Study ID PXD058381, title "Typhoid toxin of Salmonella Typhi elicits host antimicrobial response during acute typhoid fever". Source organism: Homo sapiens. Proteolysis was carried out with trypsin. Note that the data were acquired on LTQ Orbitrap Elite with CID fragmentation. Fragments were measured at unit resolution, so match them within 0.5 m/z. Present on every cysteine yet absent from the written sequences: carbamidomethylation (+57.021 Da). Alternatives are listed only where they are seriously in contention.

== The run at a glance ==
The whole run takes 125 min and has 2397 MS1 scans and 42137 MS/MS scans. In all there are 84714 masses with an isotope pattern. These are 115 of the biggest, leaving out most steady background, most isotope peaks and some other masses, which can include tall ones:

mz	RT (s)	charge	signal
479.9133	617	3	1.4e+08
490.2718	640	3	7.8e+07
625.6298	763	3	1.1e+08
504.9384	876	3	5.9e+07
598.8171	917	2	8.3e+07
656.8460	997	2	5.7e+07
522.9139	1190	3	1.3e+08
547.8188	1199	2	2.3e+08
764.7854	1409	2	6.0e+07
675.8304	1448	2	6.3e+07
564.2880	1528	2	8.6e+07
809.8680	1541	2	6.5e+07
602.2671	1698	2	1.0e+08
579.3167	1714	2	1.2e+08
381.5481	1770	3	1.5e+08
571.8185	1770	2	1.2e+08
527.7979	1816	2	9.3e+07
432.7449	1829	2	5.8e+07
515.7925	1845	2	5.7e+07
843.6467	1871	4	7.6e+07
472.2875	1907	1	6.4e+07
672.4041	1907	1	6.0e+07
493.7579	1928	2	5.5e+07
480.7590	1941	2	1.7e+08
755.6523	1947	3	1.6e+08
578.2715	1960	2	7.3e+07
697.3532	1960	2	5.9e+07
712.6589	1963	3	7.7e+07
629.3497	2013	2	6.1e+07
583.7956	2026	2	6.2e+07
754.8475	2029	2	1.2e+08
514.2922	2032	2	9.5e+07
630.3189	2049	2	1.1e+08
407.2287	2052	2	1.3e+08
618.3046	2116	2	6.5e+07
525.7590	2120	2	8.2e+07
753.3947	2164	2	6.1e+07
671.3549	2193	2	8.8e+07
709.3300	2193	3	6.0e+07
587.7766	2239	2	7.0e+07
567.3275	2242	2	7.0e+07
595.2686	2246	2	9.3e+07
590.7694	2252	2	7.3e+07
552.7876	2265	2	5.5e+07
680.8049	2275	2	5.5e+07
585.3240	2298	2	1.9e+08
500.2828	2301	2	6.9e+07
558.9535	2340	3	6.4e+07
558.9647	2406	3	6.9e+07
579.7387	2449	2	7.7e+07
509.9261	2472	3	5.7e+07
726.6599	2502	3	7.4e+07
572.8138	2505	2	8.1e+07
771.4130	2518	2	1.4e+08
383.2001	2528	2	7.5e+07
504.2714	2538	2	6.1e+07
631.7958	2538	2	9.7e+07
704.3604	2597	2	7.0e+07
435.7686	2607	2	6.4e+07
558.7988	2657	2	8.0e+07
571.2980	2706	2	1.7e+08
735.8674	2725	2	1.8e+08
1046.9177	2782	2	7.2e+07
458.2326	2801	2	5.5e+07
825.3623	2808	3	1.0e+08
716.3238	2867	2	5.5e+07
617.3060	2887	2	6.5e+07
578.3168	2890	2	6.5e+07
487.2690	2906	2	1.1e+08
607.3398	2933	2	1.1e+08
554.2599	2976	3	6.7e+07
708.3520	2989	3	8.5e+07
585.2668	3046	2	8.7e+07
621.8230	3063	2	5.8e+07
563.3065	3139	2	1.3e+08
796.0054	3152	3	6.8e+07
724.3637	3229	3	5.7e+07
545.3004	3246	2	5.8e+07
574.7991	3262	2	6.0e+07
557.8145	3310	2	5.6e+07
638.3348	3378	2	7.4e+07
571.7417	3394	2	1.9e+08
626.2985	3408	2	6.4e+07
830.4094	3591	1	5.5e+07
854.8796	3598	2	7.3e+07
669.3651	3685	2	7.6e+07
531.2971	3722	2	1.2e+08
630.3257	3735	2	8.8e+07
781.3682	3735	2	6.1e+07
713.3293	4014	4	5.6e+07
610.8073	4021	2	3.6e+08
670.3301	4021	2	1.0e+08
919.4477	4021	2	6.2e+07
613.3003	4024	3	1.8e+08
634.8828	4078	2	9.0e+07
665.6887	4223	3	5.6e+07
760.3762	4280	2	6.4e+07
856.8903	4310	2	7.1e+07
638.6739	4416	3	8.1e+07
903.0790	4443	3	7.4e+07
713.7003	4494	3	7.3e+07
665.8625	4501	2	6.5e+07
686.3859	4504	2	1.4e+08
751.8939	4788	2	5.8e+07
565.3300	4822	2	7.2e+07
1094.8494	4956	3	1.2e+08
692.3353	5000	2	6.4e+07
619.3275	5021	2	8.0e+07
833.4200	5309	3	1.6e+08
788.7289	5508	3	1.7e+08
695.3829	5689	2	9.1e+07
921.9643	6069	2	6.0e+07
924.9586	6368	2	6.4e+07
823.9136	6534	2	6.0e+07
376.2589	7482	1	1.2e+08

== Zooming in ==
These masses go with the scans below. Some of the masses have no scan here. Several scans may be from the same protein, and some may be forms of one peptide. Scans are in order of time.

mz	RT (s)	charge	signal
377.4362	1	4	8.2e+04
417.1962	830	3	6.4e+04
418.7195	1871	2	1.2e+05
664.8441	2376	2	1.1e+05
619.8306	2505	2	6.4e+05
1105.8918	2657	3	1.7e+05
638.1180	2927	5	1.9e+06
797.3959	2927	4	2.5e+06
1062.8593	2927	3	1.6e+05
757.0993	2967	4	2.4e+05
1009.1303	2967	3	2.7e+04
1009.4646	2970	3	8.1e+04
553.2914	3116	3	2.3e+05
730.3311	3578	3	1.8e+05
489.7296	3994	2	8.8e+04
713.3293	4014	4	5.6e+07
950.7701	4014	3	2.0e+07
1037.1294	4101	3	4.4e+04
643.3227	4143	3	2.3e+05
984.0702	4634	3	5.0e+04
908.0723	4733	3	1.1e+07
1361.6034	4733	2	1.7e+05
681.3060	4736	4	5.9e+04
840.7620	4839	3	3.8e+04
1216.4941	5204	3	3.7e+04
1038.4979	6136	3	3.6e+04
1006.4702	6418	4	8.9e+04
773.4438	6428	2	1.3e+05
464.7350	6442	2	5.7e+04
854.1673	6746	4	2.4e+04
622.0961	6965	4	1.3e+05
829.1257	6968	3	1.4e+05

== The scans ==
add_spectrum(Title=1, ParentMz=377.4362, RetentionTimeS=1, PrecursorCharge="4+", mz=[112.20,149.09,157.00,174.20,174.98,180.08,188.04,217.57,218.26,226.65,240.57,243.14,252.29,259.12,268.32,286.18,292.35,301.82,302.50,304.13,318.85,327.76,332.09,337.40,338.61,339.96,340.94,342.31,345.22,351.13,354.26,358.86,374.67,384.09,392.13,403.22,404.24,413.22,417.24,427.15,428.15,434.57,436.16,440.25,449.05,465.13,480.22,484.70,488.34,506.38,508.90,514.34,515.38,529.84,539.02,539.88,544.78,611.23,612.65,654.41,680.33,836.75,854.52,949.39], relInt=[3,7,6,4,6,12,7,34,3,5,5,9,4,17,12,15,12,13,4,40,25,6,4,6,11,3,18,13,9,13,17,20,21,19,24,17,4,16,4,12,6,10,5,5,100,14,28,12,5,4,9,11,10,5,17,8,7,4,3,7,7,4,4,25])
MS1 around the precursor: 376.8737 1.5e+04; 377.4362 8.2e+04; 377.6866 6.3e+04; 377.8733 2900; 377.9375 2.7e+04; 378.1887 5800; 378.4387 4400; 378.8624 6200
Match: ERGHMLENHVER (99%)
Source protein: Inter-alpha-trypsin inhibitor heavy chain H1 (ITIH1, P19827)
Assignments: y1 (174.98), b4++ (240.57), b2 (286.18), y2 (304.13), y5++ (327.76), y6++ (392.13), y3 (403.22), y3 isotope (404.24), b7++ (427.15), y7++ (449.05), b4 (480.22), b8++ (484.70), y8++ (514.34), y5 (654.41), b8-H2O (949.39)

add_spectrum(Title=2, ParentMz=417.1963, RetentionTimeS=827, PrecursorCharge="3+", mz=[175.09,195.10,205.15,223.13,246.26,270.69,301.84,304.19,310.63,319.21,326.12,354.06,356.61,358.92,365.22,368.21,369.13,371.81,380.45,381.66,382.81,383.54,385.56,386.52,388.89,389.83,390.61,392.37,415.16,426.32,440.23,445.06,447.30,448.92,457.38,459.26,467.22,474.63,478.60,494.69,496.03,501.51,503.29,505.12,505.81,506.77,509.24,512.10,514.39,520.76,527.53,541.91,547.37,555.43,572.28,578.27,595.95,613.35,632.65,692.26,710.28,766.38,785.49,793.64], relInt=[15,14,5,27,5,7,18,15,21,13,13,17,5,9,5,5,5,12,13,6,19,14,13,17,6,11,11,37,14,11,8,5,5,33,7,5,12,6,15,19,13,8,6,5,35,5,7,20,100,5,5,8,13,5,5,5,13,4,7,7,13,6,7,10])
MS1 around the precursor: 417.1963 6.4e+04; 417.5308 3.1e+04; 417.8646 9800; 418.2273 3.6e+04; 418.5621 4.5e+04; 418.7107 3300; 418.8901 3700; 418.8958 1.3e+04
Compared with scan 1, the neutral mass is about 257.15 Da lighter. Recurring here: that scan's y1, y2, y6++, y7++ and y8++. Moved by the same mass: scan 1's b4 to 223.13 (b2 here).
Match: (fo)-GHMLENHVER (90%)
Source protein: Inter-alpha-trypsin inhibitor heavy chain H1 (ITIH1, P19827)
Assignments: y1 (175.09), a2 (195.10), b2-H2O (205.15), b2 (223.13), y2 (304.19), a3 (326.12), b3 (354.06), y6++ (392.37), b7-H2O++ (415.16), y7++ (448.92), b4 (467.22), y8++ (514.39), b5-H2O (578.27), b6-H2O (692.26), b6 (710.28)

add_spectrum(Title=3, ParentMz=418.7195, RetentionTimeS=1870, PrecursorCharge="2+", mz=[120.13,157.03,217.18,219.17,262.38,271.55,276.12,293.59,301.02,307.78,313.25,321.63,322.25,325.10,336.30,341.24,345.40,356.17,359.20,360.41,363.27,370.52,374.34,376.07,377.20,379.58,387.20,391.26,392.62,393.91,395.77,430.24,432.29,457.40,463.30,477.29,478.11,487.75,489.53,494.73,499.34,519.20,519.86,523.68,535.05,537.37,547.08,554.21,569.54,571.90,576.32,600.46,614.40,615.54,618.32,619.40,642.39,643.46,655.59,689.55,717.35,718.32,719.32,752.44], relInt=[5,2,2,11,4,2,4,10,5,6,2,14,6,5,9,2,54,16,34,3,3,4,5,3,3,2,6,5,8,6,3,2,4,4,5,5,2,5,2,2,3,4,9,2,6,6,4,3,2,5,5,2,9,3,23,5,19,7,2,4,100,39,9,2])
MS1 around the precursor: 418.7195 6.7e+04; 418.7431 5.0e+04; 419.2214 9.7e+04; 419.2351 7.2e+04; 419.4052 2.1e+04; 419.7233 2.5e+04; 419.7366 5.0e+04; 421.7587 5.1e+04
Match: FAHYVVT (95%)
Source protein: Inter-alpha-trypsin inhibitor heavy chain H1 (ITIH1, P19827)
Assignments: y2 or b2 (219.17), y6-H2O++ (336.30), y6++ (345.40), b3 (356.17), b6++ (359.20), y4-H2O (463.30), b4 (519.20), y5 or b5 (618.32), b6 (717.35), b6 isotope (718.32)

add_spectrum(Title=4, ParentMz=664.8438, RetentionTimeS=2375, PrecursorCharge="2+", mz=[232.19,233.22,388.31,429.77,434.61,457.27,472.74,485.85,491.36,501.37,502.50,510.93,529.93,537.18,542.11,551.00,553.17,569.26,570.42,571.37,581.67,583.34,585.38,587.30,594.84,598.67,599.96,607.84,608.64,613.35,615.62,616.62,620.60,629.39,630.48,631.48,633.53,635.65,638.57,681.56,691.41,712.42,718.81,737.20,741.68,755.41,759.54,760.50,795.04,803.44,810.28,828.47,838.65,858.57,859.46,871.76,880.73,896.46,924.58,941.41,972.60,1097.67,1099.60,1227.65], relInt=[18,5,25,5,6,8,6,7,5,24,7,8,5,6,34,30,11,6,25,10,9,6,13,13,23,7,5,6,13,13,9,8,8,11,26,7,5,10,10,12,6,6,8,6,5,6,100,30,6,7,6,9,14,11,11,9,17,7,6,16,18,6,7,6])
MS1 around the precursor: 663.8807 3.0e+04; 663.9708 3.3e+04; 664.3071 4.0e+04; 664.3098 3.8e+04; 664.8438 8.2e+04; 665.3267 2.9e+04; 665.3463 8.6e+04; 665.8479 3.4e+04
Match: IDQNVEELK(fo)GR (90%)
Source protein: Apolipoprotein A-IV (APOA4, P06727)
Assignments: y2 (232.19), y3 (388.31), y7++ (429.77), y4 (501.37), y4 isotope (502.50), y9-H2O++ (542.11), y9++ (551.00), b5 (570.42), b5 isotope (571.37), y10++ (608.64), y5-NH3 (613.35), y5 (630.48), y5 isotope (631.48), y6 (759.54), y6 isotope (760.50), b7 (828.47), y7 (858.57), b8-NH3 (924.58), b8 (941.41), y8 (972.60), b9 (1097.67)

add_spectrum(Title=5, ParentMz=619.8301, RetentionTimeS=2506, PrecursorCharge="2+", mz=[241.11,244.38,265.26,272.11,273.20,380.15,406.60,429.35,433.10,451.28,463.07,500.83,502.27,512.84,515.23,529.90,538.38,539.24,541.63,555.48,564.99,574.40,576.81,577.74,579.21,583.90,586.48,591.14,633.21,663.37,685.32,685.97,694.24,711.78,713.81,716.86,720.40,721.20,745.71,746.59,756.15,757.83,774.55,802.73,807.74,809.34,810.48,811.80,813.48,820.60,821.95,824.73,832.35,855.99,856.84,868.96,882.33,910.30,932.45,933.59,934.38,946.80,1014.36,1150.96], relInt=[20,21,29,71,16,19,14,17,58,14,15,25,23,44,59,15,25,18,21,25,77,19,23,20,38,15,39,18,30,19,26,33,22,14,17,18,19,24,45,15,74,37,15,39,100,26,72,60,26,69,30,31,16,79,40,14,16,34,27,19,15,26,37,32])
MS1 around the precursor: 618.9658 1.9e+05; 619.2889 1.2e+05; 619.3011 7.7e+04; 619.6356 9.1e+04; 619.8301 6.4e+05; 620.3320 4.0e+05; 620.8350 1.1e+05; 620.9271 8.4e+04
Match: none found

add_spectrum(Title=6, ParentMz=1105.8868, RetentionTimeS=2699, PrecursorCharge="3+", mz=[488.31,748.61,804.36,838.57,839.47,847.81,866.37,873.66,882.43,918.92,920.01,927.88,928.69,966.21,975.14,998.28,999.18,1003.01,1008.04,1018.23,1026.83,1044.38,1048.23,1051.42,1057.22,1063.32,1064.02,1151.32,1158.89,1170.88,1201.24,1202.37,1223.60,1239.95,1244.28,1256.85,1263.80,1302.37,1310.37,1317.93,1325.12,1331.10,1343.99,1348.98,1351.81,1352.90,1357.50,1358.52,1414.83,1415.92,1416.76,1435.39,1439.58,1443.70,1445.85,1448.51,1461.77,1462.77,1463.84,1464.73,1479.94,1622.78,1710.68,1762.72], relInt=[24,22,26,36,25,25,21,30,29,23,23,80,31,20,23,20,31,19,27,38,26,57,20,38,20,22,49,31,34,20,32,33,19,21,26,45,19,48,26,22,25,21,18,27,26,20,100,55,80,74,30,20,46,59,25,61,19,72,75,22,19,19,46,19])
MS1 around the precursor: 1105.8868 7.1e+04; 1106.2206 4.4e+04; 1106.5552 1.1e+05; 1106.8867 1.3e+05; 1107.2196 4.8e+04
Match: KGHVLFRPTVSQ(deam)QQSCPTCSTSLLNGHFK (40%) / KGHVLFRPTVSQQ(deam)QSCPTCSTSLLNGHFK (25%) / KGHVLFRPTVSQQQSCPTCSTSLLN(deam)GHFK (10%)
Source protein: Inter-alpha-trypsin inhibitor heavy chain H1 (ITIH1, P19827), if the peptide is right
Assignments for the first candidate: y4 (488.31), b14++ (804.36), b7 (838.57), b15++ (847.81), y16++ or b16-H2O++ (918.92), b16++ or y24+++ (927.88), b18-H2O++ (1018.23), b18++ (1026.83), y27+++ (1044.38), y28+++ (1063.32), b21++ (1201.24), y22++ (1239.95), y11 (1263.80), y23++ (1317.93), b12 (1351.81), b12 isotope (1352.90), b24++ (1357.50), b25++ (1414.83), b26++ (1443.70), y13 (1461.77), b13-NH3 (1462.77), b13-NH3 isotope (1463.84), b13 (1479.94)

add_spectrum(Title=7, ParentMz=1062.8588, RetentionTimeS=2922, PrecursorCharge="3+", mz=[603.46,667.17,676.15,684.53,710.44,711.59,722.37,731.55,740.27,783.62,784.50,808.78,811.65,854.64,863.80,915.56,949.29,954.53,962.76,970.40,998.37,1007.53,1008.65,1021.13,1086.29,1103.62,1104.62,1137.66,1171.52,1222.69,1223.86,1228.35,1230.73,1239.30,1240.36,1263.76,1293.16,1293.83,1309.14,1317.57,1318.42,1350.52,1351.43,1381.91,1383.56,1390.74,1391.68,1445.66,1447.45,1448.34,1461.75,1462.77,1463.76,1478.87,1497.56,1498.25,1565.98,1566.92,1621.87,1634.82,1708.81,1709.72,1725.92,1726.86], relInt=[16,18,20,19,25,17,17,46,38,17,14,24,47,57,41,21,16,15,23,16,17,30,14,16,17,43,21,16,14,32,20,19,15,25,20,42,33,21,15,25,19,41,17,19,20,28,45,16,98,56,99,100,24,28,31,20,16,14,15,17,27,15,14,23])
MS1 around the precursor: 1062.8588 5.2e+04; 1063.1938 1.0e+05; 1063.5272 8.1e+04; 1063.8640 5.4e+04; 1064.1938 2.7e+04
Match: GHVLFRPTVSQQQSCPTCSTSLLNGHFK (99%)
Source protein: Inter-alpha-trypsin inhibitor heavy chain H1 (ITIH1, P19827)
Assignments: b12++ (676.15), b6 (710.44), y13++ (731.55), b13++ (740.27), b14++ (783.62), y14++ (811.65), b15-H2O++ or y15++ (854.64), b15++ (863.80), y8 (915.56), b17++ (962.76), y26+++ (998.37), b9 (1007.53), b9 isotope (1008.65), b19++ (1086.29), y10 (1103.62), y10 isotope (1104.62), b11 (1222.69), b11 isotope (1223.86), y22++ (1239.30), y11 (1263.76), b23++ (1293.16), y23++ (1317.57), b24++ (1350.52), y24++ (1390.74), y25++ or b26++ (1447.45), y13 (1461.75), y13 isotope (1462.77), b13 (1478.87), y14 (1621.87), y15 (1708.81), y15 isotope (1709.72), b15 (1725.92)

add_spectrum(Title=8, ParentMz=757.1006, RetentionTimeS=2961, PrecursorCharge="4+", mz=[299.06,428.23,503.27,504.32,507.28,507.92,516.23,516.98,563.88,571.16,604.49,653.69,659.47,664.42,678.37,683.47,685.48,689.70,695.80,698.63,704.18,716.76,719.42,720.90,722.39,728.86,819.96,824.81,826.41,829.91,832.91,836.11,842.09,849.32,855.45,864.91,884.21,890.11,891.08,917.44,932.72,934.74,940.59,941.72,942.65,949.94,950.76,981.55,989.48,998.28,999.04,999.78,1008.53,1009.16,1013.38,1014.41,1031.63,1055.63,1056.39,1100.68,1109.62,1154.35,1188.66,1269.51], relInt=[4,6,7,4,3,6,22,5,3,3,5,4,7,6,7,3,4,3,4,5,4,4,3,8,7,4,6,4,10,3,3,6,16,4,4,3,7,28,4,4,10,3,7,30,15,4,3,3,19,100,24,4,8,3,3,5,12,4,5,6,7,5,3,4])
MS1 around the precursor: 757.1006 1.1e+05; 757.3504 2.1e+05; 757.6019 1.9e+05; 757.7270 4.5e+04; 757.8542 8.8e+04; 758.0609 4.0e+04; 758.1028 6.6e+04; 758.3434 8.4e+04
Match: HLSQDTGSPSGMRPWEDLPSQDTGSPSR (90%)
Source protein: Coagulation factor V (F5, P12259)
Assignments: y4-H2O (428.23), y5 (503.27), y10++ (516.23), b6-H2O (664.42), y7 (719.42), b7-NH3 (722.39), b8 (826.41), b23+++ (842.09), b25+++ (890.11), y9-NH3 (917.44), b17-H2O++ (932.72), b17++ (941.72), b18++ (998.28), y18++ (1008.53), y10 (1031.63), y20++ (1100.68)

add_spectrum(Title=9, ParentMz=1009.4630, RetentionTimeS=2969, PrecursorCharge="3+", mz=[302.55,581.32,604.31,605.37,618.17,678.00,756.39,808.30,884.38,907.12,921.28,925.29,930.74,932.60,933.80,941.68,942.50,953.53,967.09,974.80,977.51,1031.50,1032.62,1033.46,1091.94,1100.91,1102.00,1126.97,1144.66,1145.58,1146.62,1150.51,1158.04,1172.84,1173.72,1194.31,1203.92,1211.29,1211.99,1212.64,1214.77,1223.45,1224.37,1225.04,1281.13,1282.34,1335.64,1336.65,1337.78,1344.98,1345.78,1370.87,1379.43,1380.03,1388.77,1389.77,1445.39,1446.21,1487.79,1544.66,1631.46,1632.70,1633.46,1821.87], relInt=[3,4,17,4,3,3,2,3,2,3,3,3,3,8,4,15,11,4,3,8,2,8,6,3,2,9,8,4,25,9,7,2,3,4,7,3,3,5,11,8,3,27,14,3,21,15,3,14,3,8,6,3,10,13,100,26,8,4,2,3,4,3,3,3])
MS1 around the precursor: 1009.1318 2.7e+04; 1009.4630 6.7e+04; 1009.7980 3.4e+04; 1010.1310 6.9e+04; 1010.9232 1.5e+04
Match: HLSQDTGSPSGMRPWEDLPSQ(deam)DTGSPSR (80%)
Source protein: Coagulation factor V (F5, P12259), if the peptide is right
Assignments: b5 (581.32), y6 (604.31), y6 isotope (605.37), b13++ (678.00), b17-H2O++ (932.60), b17++ (941.68), y20++ (1100.91), y21++ (1144.66), b22++ (1211.99), y23++ (1223.45), y24++ (1281.13), y26-H2O++ or y26-NH3++ (1380.03), y26++ (1388.77), y27++ (1445.39)

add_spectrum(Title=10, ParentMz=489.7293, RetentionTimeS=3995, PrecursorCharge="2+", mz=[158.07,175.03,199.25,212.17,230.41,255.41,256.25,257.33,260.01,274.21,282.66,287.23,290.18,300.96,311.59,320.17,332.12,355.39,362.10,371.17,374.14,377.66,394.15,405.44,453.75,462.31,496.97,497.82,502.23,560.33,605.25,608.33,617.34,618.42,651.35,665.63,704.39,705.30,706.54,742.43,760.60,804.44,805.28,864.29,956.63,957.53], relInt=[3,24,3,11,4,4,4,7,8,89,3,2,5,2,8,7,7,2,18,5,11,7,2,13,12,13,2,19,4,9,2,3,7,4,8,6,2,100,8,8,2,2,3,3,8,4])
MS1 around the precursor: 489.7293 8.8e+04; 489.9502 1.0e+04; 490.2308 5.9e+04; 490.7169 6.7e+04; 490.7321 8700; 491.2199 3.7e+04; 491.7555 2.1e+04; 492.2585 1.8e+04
Match: TGDTSDQVR (80%)
Source protein: Thrombospondin-4 (THBS4, P35443), if the peptide is right
Assignments: y1-NH3 (158.07), y1 (175.03), y2 or b3 (274.21), b5 (462.31), y6 or b7 (705.30), b8 (804.44)

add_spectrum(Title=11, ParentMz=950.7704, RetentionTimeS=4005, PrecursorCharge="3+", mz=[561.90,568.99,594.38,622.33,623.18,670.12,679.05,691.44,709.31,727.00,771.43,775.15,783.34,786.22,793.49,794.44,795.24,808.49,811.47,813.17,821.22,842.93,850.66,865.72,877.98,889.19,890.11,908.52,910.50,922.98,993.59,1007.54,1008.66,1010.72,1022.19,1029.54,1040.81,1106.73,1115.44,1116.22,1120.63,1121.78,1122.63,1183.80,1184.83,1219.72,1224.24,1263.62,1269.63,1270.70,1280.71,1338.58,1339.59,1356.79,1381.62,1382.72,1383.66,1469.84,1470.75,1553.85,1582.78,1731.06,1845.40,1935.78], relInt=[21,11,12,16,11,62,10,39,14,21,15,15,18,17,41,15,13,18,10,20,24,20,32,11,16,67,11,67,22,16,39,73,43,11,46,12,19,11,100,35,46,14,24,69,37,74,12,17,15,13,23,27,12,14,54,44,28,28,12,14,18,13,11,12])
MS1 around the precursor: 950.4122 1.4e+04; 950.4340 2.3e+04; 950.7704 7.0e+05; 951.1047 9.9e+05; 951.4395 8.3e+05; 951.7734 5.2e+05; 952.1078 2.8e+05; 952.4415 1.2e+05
Match: ADVQAHGEGQEFSITCLVDEEEMKK (99%)
Source protein: Inter-alpha-trypsin inhibitor heavy chain H1 (ITIH1, P19827)
Assignments: b11++ (561.90), a6 (594.38), b6 (622.33), b13-H2O++ (670.12), b13++ (679.05), y11++ (691.44), b15++ (786.22), y6 (793.49), y6 isotope (794.44), b8 (808.49), y21+++ (813.17), y23+++ (889.19), y7 (908.52), b10 or y16++ (993.59), y8 (1007.54), y8 isotope (1008.66), y17++ (1022.19), b19++ (1029.54), y19++ (1115.44), y9 (1120.63), y9 isotope (1121.78), b11 (1122.63), y20++ (1183.80), y10-NH3 (1263.62), b12 (1269.63), b12 isotope (1270.70), y10 (1280.71), b13 (1356.79), y11 (1381.62), y11 isotope (1382.72), b14 (1469.84), b14 isotope (1470.75)

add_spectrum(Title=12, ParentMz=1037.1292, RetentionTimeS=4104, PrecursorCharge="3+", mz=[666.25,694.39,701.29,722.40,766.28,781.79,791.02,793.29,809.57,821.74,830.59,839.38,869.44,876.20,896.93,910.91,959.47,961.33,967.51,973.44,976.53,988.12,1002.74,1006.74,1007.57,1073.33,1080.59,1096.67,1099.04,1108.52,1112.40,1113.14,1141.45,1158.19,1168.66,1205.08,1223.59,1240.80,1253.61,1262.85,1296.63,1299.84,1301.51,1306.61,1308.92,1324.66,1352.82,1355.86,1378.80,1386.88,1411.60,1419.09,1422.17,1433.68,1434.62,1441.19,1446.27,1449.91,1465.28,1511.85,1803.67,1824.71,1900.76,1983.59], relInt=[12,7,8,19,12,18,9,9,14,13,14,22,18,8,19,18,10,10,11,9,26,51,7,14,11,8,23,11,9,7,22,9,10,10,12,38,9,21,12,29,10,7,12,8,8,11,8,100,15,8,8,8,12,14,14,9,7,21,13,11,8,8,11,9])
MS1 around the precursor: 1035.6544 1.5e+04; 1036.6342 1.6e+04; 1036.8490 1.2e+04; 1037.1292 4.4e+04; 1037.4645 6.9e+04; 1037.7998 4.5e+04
Match: PNGMWDGETAVCDNGAGHCPNPGISLGAVR (90%)
Source protein: Complement C2 (C2, P06681)
Assignments: b6 (701.29), y16++ (781.79), y17++ (839.38), y9 (869.44), y19++ (976.53), b9 (988.12), y11 (1080.59), b11-NH3 (1141.45), y24++ (1205.08), y12-NH3 (1223.59), y12 (1240.80), y25-H2O++ (1253.61), y25++ (1262.85), b12-NH3 (1301.51), y26++ (1355.86), b28++ (1419.09), b13 (1433.68), y28++ (1449.91)

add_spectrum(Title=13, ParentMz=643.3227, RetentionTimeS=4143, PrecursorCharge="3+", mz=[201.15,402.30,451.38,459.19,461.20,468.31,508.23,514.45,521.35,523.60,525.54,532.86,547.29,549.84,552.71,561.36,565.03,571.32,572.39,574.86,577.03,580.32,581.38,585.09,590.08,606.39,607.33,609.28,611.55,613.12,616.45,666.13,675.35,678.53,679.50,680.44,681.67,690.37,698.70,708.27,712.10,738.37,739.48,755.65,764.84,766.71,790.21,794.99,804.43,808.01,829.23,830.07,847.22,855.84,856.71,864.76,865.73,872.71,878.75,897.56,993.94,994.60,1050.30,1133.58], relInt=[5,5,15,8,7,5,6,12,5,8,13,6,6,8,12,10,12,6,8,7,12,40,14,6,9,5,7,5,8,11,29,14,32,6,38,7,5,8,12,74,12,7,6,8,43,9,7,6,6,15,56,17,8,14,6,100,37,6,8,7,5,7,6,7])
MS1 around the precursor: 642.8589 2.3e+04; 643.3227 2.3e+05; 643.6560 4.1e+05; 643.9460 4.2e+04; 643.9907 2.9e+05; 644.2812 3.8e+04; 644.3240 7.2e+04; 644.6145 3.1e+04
Match: SLAELGGHLDQQVEEFR (99%)
Source protein: Apolipoprotein A-IV (APOA4, P06727)
Assignments: b2 (201.15), y3 (451.38), y7++ (468.31), b5 (514.45), b11++ (561.36), b6 (571.32), y15+++ (577.03), y4 (580.32), y4 isotope (581.38), b12-H2O++ (616.45), b13-H2O++ (666.13), y5 (679.50), y5 isotope (680.44), y12++ (708.27), y13++ (764.84), y14++ (829.23), y15++ (864.76), b9 (878.75)

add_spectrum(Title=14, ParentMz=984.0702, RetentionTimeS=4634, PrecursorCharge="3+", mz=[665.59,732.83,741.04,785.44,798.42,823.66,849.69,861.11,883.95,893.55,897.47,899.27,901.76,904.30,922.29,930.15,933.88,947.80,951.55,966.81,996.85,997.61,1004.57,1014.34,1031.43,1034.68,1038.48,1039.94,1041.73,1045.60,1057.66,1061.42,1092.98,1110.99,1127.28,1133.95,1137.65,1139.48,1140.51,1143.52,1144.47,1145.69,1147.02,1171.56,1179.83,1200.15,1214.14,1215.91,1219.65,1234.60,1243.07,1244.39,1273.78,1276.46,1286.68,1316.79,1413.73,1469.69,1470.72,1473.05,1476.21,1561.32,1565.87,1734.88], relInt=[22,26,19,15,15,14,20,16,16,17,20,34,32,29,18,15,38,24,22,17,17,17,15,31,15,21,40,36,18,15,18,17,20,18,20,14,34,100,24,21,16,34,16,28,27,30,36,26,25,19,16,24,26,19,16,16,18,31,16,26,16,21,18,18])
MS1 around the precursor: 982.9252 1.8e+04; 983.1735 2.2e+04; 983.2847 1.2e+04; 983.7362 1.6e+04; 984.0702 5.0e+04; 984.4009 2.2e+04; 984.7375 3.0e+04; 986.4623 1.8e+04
Match: DGFQCGPCPEGYTGNGITCIDVDECK isolated at M+1 (85%)
Source protein: Thrombospondin-4 (THBS4, P35443)
Assignments: y13++ (741.04), b16++ (849.69), y16++ (901.76), b8-H2O (904.30), b8 (922.29), y18++ (1014.34), y8 (1038.48), b20++ (1092.98), y9 (1139.48), y9 isotope (1140.51), y21++ (1171.56), b22++ (1200.15), y10-H2O (1234.60), b13 (1469.69), b13 isotope (1470.72)

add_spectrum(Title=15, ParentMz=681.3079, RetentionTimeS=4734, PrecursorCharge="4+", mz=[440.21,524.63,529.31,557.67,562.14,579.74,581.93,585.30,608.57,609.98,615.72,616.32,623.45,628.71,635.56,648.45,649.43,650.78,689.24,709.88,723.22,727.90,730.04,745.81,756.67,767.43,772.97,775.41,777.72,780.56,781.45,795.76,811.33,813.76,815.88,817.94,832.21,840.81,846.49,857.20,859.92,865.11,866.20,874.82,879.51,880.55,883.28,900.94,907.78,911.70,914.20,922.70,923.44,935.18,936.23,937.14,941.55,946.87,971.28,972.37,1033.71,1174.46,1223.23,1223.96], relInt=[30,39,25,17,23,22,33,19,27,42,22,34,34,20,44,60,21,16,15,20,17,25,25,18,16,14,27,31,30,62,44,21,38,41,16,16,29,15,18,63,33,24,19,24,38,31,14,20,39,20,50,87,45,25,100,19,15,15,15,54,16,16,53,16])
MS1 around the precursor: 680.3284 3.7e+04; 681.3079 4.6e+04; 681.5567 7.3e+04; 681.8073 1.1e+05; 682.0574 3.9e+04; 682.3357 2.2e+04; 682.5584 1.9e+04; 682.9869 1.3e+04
Match: ADVQAHGEGQEFSITCLVDEEEMK (90%)
Source protein: Inter-alpha-trypsin inhibitor heavy chain H1 (ITIH1, P19827)
Assignments: y7++ (440.21), b12++ (635.56), y7 (879.51), b17++ (922.70), b18++ (972.37), b22++ (1223.23)

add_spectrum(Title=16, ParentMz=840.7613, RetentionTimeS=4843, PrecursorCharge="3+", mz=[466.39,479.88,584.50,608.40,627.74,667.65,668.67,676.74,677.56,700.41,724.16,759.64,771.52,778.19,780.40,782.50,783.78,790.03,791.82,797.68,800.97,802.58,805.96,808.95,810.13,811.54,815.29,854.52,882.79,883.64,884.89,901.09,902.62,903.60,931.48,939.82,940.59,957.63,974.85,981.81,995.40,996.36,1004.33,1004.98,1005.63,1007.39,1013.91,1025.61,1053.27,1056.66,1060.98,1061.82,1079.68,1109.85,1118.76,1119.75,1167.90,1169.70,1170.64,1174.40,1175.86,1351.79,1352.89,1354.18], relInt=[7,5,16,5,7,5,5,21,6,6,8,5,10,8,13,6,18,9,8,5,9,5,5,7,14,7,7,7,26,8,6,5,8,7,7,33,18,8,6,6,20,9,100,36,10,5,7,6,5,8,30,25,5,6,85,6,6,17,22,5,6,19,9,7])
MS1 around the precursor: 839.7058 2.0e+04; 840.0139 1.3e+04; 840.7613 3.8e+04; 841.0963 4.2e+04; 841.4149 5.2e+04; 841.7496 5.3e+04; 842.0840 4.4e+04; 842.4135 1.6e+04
Match: none found

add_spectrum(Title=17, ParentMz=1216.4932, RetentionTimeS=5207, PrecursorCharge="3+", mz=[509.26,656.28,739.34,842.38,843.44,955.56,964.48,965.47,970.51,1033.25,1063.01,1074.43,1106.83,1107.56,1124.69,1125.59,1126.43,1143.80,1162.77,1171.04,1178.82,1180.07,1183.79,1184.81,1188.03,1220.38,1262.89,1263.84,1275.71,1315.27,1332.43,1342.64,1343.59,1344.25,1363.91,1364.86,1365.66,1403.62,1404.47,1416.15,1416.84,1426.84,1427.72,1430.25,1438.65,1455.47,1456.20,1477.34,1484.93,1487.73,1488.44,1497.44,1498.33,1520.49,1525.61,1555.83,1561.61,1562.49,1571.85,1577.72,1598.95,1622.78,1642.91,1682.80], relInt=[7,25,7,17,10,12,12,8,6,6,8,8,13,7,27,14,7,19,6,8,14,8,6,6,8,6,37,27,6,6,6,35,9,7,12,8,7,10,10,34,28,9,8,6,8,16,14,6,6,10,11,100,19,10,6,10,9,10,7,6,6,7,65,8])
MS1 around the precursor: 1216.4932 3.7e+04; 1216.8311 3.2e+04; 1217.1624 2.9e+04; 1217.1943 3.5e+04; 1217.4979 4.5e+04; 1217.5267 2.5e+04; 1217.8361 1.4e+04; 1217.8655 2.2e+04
Match: PGTPGEAEGPACPAACVCSYDDDADELSVFCSSR (90%)
Source protein: Insulin-like growth factor-binding protein complex acid labile subunit (IGFALS, P35858)
Assignments: y4 (509.26), y5 (656.28), b8 (739.34), y7 (842.38), y7 isotope (843.44), y8 (955.56), b11 (964.48), b11 isotope (965.47), y18++ (1063.01), b21++ (1074.43), b12 (1124.69), b12 isotope (1125.59), y20++ (1178.82), y22++ (1262.89), y23++ (1342.64), b27++ (1403.62), y25++ (1426.84), y26++ (1455.47), b29-H2O++ (1487.73), b17 (1622.78)

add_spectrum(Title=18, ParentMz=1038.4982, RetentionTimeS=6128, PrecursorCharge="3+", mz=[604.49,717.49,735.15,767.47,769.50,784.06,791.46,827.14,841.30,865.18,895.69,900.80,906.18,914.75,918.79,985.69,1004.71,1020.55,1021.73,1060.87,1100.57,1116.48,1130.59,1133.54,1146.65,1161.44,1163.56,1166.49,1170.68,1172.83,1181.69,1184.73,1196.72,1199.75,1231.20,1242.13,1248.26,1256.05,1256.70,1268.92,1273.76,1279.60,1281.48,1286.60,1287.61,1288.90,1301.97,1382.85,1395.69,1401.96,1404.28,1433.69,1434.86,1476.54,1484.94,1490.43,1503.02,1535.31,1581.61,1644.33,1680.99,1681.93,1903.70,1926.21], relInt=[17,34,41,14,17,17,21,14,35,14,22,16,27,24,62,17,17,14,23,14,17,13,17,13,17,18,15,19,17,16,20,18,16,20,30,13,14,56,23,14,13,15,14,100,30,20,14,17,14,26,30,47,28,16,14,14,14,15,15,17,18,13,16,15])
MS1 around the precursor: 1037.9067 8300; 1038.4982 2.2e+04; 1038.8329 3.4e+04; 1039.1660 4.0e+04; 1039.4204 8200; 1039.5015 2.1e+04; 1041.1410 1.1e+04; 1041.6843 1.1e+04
Match: ELLLEHQDAYQAGIVFPDCFYPSICK (90%)
Source protein: Phosphatidylinositol-glycan-specific phospholipase D (GPLD1, P80108)
Assignments: y5 (604.49), y11++ or b6-H2O (717.49), b13++ (735.15), y6 (767.47), b14++ (791.46), b15++ (841.30), b16++ (914.75), b18++ (1020.55), b19++ (1100.57), b21++ (1256.05), y10 (1286.60), y10 isotope (1287.61), b24++ (1404.28), y11 (1433.69), y11 isotope (1434.86), b15 (1680.99), b15 isotope (1681.93)

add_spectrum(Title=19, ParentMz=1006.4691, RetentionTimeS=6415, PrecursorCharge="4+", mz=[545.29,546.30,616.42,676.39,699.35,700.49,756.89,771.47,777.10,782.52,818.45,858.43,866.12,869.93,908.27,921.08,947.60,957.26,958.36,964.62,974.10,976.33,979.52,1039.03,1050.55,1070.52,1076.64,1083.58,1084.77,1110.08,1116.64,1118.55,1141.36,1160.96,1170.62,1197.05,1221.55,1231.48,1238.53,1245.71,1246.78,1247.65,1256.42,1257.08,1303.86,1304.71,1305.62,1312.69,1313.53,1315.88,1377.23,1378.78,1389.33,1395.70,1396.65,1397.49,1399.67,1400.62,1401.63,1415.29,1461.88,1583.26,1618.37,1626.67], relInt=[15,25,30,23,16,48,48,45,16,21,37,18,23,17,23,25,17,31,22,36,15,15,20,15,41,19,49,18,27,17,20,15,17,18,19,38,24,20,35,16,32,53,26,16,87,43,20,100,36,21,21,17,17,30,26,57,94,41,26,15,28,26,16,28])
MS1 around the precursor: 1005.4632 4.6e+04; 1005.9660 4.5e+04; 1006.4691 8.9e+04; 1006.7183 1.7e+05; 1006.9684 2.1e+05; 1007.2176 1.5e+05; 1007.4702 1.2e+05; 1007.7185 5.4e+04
Match: LHDNQNGW(diox)SGDSAPVELILSDETLPAPEFSPEPESGR (30%)
Source protein: Alpha-1B-glycoprotein (A1BG, P04217), if the peptide is right
Assignments: y5 (545.29), y11++ (616.42), y13++ (700.49), y7 (771.47), y8 (858.43), b8-H2O (979.52), b20++ (1083.58), y10-H2O (1116.64), b21++ or b10 (1141.36), y11 (1231.48), b11-H2O (1238.53), b23++ or b11 (1256.42), y23++ (1257.08), b24++ (1312.69), y13 (1399.67), y13 isotope (1400.62), b29++ (1583.26)

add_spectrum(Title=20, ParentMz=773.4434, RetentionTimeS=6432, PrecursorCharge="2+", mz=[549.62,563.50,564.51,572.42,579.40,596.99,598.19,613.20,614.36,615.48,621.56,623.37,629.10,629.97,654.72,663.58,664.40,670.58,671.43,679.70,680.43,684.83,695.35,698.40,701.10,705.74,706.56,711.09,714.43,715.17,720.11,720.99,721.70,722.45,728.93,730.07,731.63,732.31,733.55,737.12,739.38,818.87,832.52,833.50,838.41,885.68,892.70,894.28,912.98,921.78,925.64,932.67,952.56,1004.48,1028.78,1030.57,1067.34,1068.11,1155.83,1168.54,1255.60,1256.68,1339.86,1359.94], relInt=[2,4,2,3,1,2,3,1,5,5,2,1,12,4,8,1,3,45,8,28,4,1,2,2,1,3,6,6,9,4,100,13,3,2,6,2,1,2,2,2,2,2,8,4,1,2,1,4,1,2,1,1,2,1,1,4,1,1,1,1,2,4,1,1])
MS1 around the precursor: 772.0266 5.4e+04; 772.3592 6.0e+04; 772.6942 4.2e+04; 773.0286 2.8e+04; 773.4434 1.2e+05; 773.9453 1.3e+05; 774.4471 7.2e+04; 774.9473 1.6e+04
Match: RNPFVFAPTLLTVA (98%)
Source protein: Afamin (AFM, P43652)
Assignments: b5 (614.36), b11++ (629.10), b12-H2O++ (670.58), b12++ (679.70), y7 (714.43), b13-H2O++ (720.11), b7 (832.52), b7 isotope (833.50), b9 (1030.57), b11 (1256.68)

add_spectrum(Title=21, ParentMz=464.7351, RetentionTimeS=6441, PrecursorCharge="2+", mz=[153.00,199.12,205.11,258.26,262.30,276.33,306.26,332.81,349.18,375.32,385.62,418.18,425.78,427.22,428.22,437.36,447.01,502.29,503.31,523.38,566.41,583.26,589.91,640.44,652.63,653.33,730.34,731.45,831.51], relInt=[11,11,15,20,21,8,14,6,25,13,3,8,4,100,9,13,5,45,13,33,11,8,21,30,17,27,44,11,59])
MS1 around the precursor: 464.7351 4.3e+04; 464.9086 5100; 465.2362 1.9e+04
Match: PTLDPEEK (98%)
Source protein: Afamin (AFM, P43652)
Assignments: b2 (199.12), y2-H2O (258.26), y2 (276.33), b4 (427.22), b4 isotope (428.22), y4 (502.29), y4 isotope (503.31), b6 (653.33), y6 (730.34), y6 isotope (731.45), y7 (831.51)

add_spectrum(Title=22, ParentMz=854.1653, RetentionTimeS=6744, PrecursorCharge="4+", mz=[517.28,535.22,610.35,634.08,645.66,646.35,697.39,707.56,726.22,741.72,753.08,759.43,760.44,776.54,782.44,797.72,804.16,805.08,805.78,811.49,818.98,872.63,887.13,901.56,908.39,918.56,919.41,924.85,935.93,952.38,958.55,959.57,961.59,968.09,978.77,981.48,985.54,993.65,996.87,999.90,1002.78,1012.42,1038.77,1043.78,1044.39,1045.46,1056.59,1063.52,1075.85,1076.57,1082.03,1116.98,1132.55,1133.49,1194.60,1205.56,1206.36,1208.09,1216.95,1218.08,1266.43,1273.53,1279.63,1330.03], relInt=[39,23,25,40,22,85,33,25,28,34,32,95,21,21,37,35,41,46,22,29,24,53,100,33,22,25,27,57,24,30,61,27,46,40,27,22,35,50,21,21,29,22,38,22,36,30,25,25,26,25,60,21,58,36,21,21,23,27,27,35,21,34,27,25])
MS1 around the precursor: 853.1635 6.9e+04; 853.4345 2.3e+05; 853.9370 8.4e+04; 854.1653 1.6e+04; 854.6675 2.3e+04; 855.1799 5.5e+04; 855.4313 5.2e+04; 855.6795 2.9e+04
Match: DSLNSSRPISKPAETPTQIQEMFDEVSYNK isolated at M+2 (25%)
Assignments: b5 (517.28), y5 (610.35), b26+++ (968.09), b19++ (1012.42), y9 (1132.55), y9 isotope (1133.49), b22++ (1206.36), b23++ (1279.63)

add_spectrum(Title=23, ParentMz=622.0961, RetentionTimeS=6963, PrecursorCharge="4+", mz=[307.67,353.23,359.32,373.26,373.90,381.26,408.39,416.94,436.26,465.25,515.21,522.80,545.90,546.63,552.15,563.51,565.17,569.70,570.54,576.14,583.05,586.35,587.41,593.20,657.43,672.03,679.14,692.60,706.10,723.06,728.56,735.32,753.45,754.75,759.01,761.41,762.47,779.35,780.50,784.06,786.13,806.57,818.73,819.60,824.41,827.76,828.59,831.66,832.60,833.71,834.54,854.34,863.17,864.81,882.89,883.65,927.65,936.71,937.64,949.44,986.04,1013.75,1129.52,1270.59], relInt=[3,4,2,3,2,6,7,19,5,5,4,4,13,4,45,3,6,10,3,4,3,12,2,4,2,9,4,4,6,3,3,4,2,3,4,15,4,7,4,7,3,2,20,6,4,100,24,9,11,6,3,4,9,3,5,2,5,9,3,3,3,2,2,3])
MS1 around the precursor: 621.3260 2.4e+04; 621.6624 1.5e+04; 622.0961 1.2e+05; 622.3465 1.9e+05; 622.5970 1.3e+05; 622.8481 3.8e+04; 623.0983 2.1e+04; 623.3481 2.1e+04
Match: RNPFVFAPTLLTVAVHFEEVAK (90%)
Source protein: Afamin (AFM, P43652)
Assignments: b7++ (416.94), y15+++ (552.15), y16-H2O+++ (569.70), a5 (586.35), y12++ (672.03), y13++ (728.56), b6 (761.41), b6 isotope (762.47), y15-H2O++ (818.73), y15++ (827.76), b7 (832.60), b7 isotope (833.71), y16++ (863.17), y17++ (936.71), y18++ (986.04)

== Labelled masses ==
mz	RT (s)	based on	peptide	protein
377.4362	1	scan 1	ERGHMLENHVER	ITIH1
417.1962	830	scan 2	(fo)-GHMLENHVER	ITIH1
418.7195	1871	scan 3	FAHYVVT	ITIH1
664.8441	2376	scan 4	IDQNVEELK(fo)GR	APOA4
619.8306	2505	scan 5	not assigned	-
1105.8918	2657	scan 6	KGHVLFRPTVSQ(deam)QQSCPTCSTSLLNGHFK (only a guess)	ITIH1, if the peptide is right
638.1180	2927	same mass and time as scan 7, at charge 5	GHVLFRPTVSQQQSCPTCSTSLLNGHFK	ITIH1
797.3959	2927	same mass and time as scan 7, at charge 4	GHVLFRPTVSQQQSCPTCSTSLLNGHFK	ITIH1
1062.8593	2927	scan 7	GHVLFRPTVSQQQSCPTCSTSLLNGHFK	ITIH1
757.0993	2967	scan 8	HLSQDTGSPSGMRPWEDLPSQDTGSPSR	F5
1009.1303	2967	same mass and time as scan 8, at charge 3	HLSQDTGSPSGMRPWEDLPSQDTGSPSR	F5
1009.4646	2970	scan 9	HLSQDTGSPSGMRPWEDLPSQ(deam)DTGSPSR (uncertain)	F5, if the peptide is right
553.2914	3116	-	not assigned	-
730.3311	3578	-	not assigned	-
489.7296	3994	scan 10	TGDTSDQVR (uncertain)	THBS4, if the peptide is right
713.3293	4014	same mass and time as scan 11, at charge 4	ADVQAHGEGQEFSITCLVDEEEMKK	ITIH1
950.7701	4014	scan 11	ADVQAHGEGQEFSITCLVDEEEMKK	ITIH1
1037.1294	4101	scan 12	PNGMWDGETAVCDNGAGHCPNPGISLGAVR	C2
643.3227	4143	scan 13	SLAELGGHLDQQVEEFR	APOA4
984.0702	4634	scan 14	DGFQCGPCPEGYTGNGITCIDVDECK isolated at M+1	THBS4
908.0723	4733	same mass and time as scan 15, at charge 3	ADVQAHGEGQEFSITCLVDEEEMK	ITIH1
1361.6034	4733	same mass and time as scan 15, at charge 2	ADVQAHGEGQEFSITCLVDEEEMK	ITIH1
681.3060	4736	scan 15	ADVQAHGEGQEFSITCLVDEEEMK	ITIH1
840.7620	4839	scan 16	not assigned	-
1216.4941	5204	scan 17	PGTPGEAEGPACPAACVCSYDDDADELSVFCSSR	IGFALS
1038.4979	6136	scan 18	ELLLEHQDAYQAGIVFPDCFYPSICK	GPLD1
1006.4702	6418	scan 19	LHDNQNGW(diox)SGDSAPVELILSDETLPAPEFSPEPESGR (only a guess)	A1BG, if the peptide is right
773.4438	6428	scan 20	RNPFVFAPTLLTVA	AFM
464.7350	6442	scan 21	PTLDPEEK	AFM
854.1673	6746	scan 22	DSLNSSRPISKPAETPTQIQEMFDEVSYNK isolated at M+2 (only a guess)	-
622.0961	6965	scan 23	RNPFVFAPTLLTVAVHFEEVAK	AFM
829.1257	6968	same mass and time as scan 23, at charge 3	RNPFVFAPTLLTVAVHFEEVAK	AFM

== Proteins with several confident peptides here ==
- Scans 1, 2, 3, 7, 11 and 15: 6 peptides of Inter-alpha-trypsin inhibitor heavy chain H1 (ITIH1, P19827). These scans cover residues 66-72, 230-257, 525-549 and 553-564 of its 911 residues. Scan 6 may belong here too.
- Scans 4 and 13: 2 peptides of Apolipoprotein A-IV (APOA4, P06727). These scans cover residues 190-200 and 288-304 of its 396 residues.
- Scans 20, 21 and 23: 3 peptides of Afamin (AFM, P43652). These scans cover residues 140-147 and 169-190 of its 599 residues.